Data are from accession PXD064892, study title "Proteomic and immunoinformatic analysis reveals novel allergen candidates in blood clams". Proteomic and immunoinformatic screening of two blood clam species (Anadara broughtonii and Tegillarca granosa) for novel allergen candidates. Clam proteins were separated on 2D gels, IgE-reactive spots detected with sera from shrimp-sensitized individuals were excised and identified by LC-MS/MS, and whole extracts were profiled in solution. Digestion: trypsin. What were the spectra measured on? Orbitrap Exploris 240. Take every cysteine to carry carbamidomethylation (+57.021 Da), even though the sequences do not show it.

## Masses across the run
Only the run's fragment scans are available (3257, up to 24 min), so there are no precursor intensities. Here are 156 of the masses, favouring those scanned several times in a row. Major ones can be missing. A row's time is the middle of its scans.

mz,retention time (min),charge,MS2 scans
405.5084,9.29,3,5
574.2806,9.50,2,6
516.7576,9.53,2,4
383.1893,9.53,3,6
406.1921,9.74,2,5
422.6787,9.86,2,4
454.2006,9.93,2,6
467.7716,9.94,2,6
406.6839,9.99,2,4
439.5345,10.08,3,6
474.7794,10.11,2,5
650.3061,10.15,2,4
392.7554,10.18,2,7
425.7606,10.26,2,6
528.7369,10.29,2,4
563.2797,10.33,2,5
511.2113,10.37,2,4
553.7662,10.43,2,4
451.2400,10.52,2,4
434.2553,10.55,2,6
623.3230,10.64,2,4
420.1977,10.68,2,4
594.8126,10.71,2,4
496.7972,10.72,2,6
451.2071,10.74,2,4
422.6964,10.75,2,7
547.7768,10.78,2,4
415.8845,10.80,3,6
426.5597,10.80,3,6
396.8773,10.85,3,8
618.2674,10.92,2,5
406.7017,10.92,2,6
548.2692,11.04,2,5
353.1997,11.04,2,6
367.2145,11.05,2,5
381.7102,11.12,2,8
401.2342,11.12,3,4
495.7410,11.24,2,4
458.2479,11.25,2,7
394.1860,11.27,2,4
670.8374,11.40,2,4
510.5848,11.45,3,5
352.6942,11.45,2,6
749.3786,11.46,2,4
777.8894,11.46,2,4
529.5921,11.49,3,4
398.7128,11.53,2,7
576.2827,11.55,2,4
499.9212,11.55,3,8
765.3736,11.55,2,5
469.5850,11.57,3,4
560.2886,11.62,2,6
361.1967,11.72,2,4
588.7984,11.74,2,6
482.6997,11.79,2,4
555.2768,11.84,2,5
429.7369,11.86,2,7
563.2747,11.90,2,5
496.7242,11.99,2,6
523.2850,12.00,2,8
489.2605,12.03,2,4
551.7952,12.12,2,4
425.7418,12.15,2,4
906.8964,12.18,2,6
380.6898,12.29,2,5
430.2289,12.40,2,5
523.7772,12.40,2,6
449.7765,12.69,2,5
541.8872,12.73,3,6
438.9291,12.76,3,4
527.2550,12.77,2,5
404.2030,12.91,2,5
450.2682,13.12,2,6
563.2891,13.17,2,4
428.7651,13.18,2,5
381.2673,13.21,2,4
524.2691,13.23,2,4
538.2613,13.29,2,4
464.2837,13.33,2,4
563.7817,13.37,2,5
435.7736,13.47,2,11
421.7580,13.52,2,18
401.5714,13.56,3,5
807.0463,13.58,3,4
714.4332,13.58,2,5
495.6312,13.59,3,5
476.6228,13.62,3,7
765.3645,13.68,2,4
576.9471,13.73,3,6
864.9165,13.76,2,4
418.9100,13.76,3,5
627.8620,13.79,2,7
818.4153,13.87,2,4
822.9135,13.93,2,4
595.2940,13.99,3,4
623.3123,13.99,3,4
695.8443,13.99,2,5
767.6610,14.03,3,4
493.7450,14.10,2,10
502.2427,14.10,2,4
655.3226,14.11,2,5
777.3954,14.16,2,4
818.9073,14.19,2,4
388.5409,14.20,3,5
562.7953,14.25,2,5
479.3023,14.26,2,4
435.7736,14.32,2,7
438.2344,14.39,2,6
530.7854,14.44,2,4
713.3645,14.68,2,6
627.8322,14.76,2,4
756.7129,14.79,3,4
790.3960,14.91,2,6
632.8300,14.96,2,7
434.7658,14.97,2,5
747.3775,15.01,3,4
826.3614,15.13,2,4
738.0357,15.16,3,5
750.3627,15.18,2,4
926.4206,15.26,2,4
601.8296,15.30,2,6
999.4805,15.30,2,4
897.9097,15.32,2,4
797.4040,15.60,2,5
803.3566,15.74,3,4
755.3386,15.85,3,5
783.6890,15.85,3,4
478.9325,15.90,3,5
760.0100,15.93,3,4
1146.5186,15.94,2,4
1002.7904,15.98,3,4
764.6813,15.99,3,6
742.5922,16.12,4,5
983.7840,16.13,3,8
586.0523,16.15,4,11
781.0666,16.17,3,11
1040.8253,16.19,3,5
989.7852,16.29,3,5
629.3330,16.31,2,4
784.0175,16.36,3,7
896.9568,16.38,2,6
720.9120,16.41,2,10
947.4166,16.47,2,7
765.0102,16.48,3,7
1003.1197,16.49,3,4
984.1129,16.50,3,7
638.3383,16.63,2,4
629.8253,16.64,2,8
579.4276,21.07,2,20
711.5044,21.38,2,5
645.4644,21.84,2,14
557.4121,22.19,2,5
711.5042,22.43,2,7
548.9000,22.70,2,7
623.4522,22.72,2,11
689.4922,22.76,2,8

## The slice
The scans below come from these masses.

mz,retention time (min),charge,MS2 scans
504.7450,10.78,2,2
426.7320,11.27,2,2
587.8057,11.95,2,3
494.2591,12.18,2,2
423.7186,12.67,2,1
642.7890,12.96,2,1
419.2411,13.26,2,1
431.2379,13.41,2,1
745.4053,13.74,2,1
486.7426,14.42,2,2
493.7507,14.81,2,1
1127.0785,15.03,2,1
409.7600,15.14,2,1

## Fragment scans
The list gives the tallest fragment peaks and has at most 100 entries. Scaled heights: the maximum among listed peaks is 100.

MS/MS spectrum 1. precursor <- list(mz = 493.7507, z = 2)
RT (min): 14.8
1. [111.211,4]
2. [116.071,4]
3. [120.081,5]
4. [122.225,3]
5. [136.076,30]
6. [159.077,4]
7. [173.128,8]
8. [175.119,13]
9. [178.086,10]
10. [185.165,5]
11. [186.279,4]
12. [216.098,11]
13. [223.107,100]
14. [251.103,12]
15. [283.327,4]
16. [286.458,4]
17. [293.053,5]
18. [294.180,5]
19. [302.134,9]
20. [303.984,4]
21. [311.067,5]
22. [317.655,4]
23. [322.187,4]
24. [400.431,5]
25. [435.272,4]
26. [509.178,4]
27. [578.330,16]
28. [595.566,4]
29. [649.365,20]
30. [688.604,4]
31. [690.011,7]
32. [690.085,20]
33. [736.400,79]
Assigned peaks: {"223.107": "a2+", "736.400": "y6+", "136.076": "imm. Y", "649.365": "y5+", "578.330": "y4+", "175.119": "y1+", "251.103": "b2+", "302.134": "int SAE[Methyl]", "120.081": "imm. F", "435.272": "y3+", "159.077": "int SA", "322.187": "y2+"}
ID: SYSAE[Methyl]LFR
Confidence in the match: 0.90
Close rivals: n/a

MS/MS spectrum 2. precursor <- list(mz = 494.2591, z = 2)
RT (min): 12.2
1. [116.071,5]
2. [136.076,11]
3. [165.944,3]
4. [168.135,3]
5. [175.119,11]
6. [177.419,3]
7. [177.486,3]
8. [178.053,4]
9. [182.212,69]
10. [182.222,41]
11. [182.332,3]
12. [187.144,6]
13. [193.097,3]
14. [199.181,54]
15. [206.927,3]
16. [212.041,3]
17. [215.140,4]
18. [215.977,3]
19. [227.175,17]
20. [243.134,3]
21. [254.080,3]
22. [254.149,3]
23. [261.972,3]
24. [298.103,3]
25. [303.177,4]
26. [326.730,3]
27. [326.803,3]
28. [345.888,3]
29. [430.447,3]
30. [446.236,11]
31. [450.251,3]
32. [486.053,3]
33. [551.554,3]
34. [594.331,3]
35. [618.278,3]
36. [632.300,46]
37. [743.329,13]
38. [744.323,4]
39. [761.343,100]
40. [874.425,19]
Assigned peaks: {"761.343": "y6+", "199.181": "a2+", "632.300": "y5+", "874.425": "y7+", "227.175": "b2+", "743.329": "y6-H2O+", "175.119": "y1+", "446.236": "y3+", "744.323": "y6-NH3+", "215.140": "int LE-CO", "303.177": "y2+", "243.134": "int LE"}
ID: LLEGEE[Methyl]QR
Confidence in the match: 0.90
Close rivals: n/a

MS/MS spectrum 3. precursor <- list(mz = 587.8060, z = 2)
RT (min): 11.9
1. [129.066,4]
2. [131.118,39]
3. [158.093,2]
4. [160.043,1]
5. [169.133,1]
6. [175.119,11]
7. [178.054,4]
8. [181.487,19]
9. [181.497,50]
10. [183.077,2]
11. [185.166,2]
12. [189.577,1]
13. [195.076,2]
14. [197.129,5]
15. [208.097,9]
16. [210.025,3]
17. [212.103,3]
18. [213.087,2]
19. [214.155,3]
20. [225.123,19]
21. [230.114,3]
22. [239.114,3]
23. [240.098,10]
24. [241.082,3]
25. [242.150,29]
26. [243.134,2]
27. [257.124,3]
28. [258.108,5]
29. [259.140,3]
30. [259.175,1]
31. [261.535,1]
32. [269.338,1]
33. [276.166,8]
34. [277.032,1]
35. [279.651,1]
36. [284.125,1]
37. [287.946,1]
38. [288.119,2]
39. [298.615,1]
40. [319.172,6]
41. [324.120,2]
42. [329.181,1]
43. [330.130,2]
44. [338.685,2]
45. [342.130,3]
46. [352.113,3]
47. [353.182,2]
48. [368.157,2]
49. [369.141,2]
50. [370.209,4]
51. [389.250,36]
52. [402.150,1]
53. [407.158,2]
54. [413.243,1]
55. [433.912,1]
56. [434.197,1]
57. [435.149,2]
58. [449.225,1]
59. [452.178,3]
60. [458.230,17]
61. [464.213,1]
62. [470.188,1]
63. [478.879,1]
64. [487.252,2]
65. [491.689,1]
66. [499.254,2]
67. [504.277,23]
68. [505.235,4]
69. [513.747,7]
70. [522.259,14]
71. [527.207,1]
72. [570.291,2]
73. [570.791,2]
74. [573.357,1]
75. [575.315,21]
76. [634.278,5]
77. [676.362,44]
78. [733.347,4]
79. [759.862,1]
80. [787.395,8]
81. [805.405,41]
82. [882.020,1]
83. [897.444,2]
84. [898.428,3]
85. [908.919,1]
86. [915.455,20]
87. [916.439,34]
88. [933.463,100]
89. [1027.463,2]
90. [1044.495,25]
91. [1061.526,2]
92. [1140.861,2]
Assigned peaks: {"933.463": "y8+", "916.439": "y8-NH3+", "242.150": "b2+", "1044.495": "y9-NH3+", "915.455": "y8-H2O+", "225.123": "b2-NH3+", "458.230": "b4+", "522.259": "y9-H2O++", "175.119": "y1+", "787.395": "b7+", "214.155": "a2+", "1061.526": "y9+", "158.093": "y1-NH3+", "329.181": "b3+"}
ID: LQSEVSE[Methyl]VNR
Confidence in the match: 0.60
Close rivals: LQSE[Methyl]VSEVNR, 0.25; none of these, 0.15

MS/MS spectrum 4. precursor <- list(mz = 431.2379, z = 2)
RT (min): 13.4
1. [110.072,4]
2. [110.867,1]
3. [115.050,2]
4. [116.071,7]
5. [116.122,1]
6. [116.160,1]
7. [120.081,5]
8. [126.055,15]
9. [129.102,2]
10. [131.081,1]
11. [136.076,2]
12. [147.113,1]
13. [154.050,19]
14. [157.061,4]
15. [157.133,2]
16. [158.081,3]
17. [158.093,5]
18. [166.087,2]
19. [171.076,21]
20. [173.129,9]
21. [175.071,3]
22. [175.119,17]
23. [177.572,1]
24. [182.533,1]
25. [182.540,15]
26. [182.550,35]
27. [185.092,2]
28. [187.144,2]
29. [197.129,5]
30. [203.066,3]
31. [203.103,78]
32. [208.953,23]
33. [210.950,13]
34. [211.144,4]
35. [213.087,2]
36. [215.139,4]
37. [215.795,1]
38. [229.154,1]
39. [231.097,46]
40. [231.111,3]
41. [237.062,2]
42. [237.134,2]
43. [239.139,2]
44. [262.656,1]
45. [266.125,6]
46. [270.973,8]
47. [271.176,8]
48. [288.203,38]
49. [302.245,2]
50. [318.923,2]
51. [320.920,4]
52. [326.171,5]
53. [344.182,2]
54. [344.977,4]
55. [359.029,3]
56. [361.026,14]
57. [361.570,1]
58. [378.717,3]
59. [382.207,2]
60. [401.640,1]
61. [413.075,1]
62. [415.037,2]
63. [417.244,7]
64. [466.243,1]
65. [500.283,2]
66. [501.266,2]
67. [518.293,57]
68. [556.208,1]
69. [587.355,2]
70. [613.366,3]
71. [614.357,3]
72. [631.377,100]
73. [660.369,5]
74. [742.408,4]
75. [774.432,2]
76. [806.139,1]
Assigned peaks: {"631.377": "y5+", "203.103": "a2+", "518.293": "y4+", "231.097": "b2+", "288.203": "y2+", "175.119": "y1+", "271.176": "y2-NH3+", "417.244": "y3+", "326.171": "b3-H2O+", "158.093": "y1-NH3+", "197.129": "int IT-H2O", "742.408": "y6-H2O+", "215.139": "int IT", "613.366": "y5-H2O+", "344.182": "b3+", "187.144": "int IT-CO", "213.087": "b2-H2O+", "501.266": "y4-NH3+", "500.283": "y4-H2O+"}
ID: TEITELR
Confidence in the match: 0.85
Close rivals: none of these, 0.15

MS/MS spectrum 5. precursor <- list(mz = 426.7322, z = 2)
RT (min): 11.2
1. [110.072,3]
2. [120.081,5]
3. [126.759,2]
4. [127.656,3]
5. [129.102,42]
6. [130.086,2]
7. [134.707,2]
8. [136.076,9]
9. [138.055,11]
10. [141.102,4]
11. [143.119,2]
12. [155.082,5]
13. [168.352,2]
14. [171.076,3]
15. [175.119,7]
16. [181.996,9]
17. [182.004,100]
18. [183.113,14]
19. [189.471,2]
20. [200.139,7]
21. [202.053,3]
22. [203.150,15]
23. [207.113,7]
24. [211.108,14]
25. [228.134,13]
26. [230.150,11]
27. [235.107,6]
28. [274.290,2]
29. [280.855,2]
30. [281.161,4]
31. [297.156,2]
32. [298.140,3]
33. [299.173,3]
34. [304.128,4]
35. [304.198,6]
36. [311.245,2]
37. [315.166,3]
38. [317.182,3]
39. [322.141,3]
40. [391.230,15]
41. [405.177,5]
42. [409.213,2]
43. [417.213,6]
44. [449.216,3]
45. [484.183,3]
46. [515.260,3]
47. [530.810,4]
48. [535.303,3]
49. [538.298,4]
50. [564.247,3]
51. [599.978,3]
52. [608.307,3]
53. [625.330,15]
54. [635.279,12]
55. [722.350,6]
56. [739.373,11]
Assigned peaks: {"625.330": "y5+", "211.108": "b2-NH3+", "228.134": "b2+", "739.373": "y6+", "136.076": "imm. Y", "175.119": "y1+", "200.139": "a2+", "722.350": "y6-NH3+", "538.298": "y4+", "298.140": "b3-NH3+", "315.166": "b3+", "608.307": "y5-NH3+", "297.156": "b3-H2O+"}
ID: LNSVYTR
Confidence in the match: 0.90
Close rivals: n/a

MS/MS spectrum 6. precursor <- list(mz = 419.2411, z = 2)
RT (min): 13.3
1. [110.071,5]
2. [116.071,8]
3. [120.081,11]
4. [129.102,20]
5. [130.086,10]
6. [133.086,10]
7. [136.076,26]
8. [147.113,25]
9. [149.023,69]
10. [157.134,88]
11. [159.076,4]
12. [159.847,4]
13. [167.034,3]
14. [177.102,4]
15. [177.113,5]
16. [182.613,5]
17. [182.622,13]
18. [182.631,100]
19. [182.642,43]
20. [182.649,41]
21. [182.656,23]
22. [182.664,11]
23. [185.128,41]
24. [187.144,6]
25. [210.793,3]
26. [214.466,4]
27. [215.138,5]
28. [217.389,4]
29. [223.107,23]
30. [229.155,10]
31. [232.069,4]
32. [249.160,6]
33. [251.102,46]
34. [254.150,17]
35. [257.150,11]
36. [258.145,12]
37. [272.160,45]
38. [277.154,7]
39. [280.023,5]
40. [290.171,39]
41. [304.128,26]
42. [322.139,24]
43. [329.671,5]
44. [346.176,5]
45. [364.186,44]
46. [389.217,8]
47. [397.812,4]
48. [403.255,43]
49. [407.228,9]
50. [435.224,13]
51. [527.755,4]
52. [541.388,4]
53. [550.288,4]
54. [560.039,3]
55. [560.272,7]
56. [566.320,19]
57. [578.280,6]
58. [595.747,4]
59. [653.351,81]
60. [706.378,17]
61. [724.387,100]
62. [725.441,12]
Assigned peaks: {"724.387": "y6+", "157.134": "a2+", "653.351": "y5+", "251.102": "int SY", "272.160": "b3+", "364.186": "int SYL", "403.255": "y3+", "185.128": "b2+", "290.171": "y2+", "136.076": "imm. Y", "304.128": "int ASY-H2O", "147.113": "y1+", "322.139": "int ASY", "223.107": "int SY-CO", "129.102": "y1-H2O+", "566.320": "y4+", "254.150": "b3-H2O+", "706.378": "y6-H2O+", "435.224": "b4+", "257.150": "int LE[Methyl]", "130.086": "y1-NH3+", "229.155": "int LE[Methyl]-CO", "407.228": "a4+", "277.154": "int YL", "249.160": "int YL-CO", "346.176": "int SYL-H2O", "159.076": "int AS"}
ID: LASYLE[Methyl]K
Confidence in the match: 0.90
Close rivals: n/a

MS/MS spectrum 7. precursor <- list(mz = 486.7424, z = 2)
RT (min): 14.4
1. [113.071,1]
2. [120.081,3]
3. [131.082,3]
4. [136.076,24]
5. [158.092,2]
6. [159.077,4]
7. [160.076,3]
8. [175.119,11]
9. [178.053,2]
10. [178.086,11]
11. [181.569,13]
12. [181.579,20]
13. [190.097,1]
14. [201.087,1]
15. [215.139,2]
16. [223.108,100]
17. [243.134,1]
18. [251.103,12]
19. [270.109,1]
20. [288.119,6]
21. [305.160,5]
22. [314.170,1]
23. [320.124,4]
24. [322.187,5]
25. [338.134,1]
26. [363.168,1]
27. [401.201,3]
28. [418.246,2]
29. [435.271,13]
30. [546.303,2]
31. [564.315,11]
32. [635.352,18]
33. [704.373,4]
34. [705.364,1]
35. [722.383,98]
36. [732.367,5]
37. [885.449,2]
Relative to scan 1, this peptide measures about 14.02 Da lighter. Recurring here: scan 1's b2+, y1+, y2+ and y3+. Moved by the same mass: scan 1's y4+ to 564.315, y5+ to 635.352, y6+ to 722.383.
Assigned peaks: {"223.108": "a2+", "722.383": "y6+", "136.076": "imm. Y", "635.352": "y5+", "435.271": "y3+", "251.103": "b2+", "564.315": "y4+", "175.119": "y1+", "288.119": "int SAE", "305.160": "y2-NH3+", "322.187": "y2+", "159.077": "int SA", "320.124": "b3-H2O+", "704.373": "y6-H2O+", "401.201": "int SAEL", "131.082": "int SA-CO", "120.081": "imm. F", "546.303": "y4-H2O+", "418.246": "y3-NH3+", "885.449": "y7+", "158.092": "y1-NH3+", "215.139": "int EL-CO", "705.364": "y6-NH3+", "201.087": "int AE", "270.109": "int SAE-H2O", "338.134": "b3+", "243.134": "int EL", "314.170": "int AEL"}
ID: SYSAELFR
Confidence in the match: 0.99
Close rivals: n/a

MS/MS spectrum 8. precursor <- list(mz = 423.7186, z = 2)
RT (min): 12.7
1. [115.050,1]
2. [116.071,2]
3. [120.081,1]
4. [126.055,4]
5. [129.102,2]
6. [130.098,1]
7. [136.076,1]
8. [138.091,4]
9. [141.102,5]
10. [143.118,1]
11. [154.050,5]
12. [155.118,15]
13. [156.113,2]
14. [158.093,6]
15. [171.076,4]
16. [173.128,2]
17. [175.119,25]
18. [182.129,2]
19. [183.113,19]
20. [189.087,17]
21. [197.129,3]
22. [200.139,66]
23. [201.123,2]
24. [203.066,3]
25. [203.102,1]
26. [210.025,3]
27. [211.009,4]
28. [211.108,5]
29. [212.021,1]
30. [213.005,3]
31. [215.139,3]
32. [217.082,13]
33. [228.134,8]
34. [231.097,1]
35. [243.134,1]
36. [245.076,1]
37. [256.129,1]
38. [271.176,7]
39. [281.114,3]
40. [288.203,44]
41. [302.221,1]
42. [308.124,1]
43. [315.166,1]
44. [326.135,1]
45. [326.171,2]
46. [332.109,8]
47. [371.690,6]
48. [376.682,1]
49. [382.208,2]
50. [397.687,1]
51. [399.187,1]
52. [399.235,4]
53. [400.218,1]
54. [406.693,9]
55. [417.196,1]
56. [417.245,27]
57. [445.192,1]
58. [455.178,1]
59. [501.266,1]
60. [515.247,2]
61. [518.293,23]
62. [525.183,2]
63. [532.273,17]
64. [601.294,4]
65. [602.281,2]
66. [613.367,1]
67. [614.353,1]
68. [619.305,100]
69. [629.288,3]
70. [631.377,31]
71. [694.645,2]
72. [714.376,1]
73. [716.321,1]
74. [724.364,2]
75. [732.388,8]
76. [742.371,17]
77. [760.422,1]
Assigned peaks: {"619.305": "y5+", "200.139": "a2+", "288.203": "y2+", "417.245": "y3+", "175.119": "y1+", "183.113": "int LS-H2O", "532.273": "y4+", "217.082": "int DQ[Deamidated]-CO", "332.109": "int SDQ[Deamidated]", "732.388": "y6+", "228.134": "b2+", "271.176": "y2-NH3+", "158.093": "y1-NH3+", "211.108": "b2-NH3+", "399.235": "y3-H2O+", "601.294": "y5-H2O+", "215.139": "int Q[Deamidated]L-CO", "203.066": "int SD", "201.123": "int LS", "602.281": "y5-NH3+", "515.247": "y4-NH3+", "173.128": "int LS-CO", "245.076": "int DQ[Deamidated]", "315.166": "b3+", "400.218": "y3-NH3+", "445.192": "int LSDQ[Deamidated]", "243.134": "int Q[Deamidated]L", "714.376": "y6-H2O+"}
ID: NLSDQ[Deamidated]LR
Confidence in the match: 0.99
Close rivals: n/a

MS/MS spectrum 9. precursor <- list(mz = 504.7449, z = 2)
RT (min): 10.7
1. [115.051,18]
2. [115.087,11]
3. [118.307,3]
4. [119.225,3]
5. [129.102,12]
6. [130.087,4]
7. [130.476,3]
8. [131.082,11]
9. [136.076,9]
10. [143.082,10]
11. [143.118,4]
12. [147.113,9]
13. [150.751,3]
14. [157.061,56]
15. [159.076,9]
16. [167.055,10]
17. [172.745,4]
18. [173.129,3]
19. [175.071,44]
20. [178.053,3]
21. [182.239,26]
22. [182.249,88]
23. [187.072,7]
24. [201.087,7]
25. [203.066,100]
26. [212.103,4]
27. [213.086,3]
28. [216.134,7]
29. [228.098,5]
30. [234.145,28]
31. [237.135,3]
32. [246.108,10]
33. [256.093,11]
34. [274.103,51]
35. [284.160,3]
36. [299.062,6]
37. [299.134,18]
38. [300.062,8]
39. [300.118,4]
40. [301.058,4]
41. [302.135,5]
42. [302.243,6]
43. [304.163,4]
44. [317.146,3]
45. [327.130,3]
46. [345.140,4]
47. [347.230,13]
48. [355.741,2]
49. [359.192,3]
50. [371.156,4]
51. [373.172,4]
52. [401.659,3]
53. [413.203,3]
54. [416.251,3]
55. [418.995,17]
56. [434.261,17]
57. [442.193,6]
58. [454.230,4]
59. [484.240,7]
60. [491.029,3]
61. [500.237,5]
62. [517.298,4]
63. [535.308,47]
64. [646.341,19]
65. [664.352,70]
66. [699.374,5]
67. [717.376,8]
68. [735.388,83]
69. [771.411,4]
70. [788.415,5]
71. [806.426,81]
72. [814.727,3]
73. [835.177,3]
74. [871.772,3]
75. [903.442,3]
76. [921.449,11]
Assigned peaks: {"203.066": "b2+", "735.388": "y7+", "806.426": "y8+", "664.352": "y6+", "274.103": "b3+", "175.071": "a2+", "646.341": "y6-H2O+", "129.102": "y1-H2O+", "256.093": "b3-H2O+", "115.087": "int AA-CO", "921.449": "y9+", "131.082": "int AS-CO", "143.082": "int AA", "246.108": "a3+", "159.076": "int AS", "147.113": "y1+", "717.376": "y7-H2O+", "187.072": "int DA", "788.415": "y8-H2O+", "345.140": "b4+", "130.087": "y1-NH3+", "317.146": "a4+", "903.442": "y9-H2O+", "359.192": "y7-H2O++", "327.130": "b4-H2O+"}
ID: SDAASSTIEK
Confidence in the match: 0.99
Close rivals: n/a

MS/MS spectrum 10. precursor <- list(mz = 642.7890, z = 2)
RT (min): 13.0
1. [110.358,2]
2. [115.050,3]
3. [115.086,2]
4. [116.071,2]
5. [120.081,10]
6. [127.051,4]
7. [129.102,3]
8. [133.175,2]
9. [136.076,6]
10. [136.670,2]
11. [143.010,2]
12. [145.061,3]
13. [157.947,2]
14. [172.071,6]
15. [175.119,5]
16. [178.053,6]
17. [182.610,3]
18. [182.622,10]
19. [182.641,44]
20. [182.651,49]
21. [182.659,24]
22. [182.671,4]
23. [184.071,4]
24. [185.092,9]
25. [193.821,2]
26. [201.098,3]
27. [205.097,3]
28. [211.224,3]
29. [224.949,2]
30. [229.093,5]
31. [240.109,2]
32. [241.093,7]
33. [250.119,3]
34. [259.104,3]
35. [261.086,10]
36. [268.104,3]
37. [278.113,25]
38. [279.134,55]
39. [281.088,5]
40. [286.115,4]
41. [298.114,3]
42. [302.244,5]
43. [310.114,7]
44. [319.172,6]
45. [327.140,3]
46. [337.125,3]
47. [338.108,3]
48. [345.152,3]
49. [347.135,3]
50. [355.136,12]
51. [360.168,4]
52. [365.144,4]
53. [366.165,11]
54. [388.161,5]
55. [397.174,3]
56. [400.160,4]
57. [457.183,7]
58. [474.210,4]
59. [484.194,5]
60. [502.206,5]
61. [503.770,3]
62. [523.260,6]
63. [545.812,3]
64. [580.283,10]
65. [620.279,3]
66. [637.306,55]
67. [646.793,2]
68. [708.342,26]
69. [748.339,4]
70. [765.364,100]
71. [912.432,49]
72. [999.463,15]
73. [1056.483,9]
Assigned peaks: {"765.364": "y8+", "637.306": "y7+", "120.081": "imm. F", "580.283": "y6+", "1056.483": "y11+", "523.260": "y5+", "319.172": "y3+", "175.119": "y1+", "229.093": "b3+", "502.206": "b6-H2O+", "748.339": "y8-NH3+", "620.279": "y7-NH3+", "115.050": "b2+", "201.098": "a3+"}
ID: GGNFSGQGGFGGSR
Confidence in the match: 0.99
Close rivals: n/a

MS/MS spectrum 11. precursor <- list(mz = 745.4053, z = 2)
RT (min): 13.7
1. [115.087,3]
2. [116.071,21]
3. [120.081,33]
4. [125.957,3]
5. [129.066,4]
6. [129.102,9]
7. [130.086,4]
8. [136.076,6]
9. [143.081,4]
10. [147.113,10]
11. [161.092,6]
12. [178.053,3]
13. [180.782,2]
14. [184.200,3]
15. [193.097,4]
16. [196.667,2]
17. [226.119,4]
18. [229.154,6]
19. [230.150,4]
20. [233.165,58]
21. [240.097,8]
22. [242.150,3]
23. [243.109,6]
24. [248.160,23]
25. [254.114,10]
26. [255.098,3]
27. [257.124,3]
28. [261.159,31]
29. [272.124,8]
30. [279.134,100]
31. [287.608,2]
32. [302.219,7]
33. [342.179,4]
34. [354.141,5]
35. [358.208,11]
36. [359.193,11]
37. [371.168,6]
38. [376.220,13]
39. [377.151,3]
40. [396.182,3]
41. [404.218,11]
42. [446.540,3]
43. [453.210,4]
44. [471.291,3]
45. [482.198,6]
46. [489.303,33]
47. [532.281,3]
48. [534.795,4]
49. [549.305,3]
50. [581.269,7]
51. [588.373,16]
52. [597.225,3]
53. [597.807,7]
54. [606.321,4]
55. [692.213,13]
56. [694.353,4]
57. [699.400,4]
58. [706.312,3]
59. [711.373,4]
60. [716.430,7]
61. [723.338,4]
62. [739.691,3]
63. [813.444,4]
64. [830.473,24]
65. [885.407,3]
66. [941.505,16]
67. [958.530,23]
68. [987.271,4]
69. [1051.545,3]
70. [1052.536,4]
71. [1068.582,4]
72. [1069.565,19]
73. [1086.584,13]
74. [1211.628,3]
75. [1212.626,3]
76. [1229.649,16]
Assigned peaks: {"233.165": "a2+", "120.081": "imm. F", "489.303": "y4+", "261.159": "b2+", "830.473": "y7+", "958.530": "y8+", "248.160": "y2+", "1069.565": "y9-NH3+", "1229.649": "y10+", "941.505": "y8-NH3+", "588.373": "y5+", "376.220": "y3+", "1086.584": "y9+", "404.218": "b3+", "358.208": "y3-H2O+", "359.193": "y3-NH3+", "147.113": "y1+", "254.114": "int E[Methyl]Q-H2O", "129.102": "y1-H2O+", "272.124": "int E[Methyl]Q", "716.430": "y6+", "371.168": "int QQN", "243.109": "int QN", "230.150": "y2-H2O+", "342.179": "int NQV", "606.321": "y10-H2O++", "813.444": "y7-NH3+", "130.086": "y1-NH3+", "534.795": "y9-H2O++", "699.400": "y6-NH3+", "1068.582": "y9-H2O+", "885.407": "b7-NH3+", "257.124": "int QQ", "242.150": "int LQ", "471.291": "y4-H2O+", "1212.626": "y10-NH3+", "532.281": "b4+", "1211.628": "y10-H2O+"}
ID: FLE[Methyl]QQNQVLQTK
Confidence in the match: 0.90
Close rivals: n/a

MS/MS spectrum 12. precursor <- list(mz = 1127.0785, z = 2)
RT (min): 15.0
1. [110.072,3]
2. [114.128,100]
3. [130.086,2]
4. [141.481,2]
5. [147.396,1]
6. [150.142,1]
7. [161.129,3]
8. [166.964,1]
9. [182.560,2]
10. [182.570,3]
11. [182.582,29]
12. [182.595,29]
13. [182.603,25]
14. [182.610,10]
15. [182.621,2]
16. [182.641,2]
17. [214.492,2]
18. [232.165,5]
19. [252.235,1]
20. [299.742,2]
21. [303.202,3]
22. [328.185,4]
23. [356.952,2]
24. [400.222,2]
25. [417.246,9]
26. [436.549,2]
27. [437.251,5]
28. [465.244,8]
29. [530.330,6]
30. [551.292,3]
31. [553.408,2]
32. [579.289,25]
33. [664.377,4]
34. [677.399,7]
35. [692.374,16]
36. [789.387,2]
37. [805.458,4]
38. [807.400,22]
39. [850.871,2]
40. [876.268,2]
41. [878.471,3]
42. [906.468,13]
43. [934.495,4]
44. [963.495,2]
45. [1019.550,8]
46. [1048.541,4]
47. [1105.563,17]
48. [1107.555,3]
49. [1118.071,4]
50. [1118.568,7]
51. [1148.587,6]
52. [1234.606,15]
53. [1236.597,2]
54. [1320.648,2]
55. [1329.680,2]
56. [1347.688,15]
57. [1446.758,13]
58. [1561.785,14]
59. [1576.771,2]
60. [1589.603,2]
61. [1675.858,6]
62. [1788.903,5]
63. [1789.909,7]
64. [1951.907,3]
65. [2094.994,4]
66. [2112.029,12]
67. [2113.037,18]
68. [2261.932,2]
Assigned peaks: nothing assigned
ID: not identified

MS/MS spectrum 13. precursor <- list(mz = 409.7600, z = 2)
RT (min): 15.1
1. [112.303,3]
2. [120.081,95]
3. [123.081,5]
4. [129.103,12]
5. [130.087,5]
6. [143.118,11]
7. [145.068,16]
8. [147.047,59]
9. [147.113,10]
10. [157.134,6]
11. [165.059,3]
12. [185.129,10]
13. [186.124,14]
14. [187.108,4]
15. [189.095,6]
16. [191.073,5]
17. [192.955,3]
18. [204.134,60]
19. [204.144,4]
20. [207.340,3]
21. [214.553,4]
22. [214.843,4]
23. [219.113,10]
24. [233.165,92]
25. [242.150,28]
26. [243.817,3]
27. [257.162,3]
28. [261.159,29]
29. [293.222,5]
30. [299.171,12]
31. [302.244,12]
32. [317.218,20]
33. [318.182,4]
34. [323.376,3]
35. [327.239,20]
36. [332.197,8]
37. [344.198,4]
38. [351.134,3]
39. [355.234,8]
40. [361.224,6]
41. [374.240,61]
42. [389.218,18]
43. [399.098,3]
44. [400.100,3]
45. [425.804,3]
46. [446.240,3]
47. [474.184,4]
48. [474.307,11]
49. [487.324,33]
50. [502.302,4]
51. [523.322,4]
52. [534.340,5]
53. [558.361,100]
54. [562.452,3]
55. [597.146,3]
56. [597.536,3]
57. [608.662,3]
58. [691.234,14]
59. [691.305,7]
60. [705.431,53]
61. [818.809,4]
Assigned peaks: {"558.361": "b5+", "120.081": "imm. F", "233.165": "a2+", "374.240": "b3+", "204.134": "y2+", "705.431": "y7+", "487.324": "b4+", "261.159": "b2+", "242.150": "int LAG", "186.124": "y2-H2O+", "299.171": "int LAGG", "129.103": "y1-H2O+", "147.113": "y1+", "185.129": "int LA", "355.234": "int LLAG", "332.197": "y4+", "157.134": "int LA-CO", "130.087": "y1-NH3+", "187.108": "y2-NH3+"}
ID: IFLLAGGK
Confidence in the match: 0.65
Close rivals: LFANILK, 0.30

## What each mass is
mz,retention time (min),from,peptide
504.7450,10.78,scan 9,SDAASSTIEK
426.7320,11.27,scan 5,LNSVYTR
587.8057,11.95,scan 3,LQSEVSE[Methyl]VNR (site uncertain)
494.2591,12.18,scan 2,LLEGEE[Methyl]QR
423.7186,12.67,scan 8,NLSDQ[Deamidated]LR
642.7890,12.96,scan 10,GGNFSGQGGFGGSR
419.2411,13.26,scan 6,LASYLE[Methyl]K
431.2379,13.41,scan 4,TEITELR
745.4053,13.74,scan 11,FLE[Methyl]QQNQVLQTK
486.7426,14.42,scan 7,SYSAELFR
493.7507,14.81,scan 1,SYSAE[Methyl]LFR
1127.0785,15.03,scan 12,not assigned
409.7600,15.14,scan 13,IFLLAGGK (uncertain)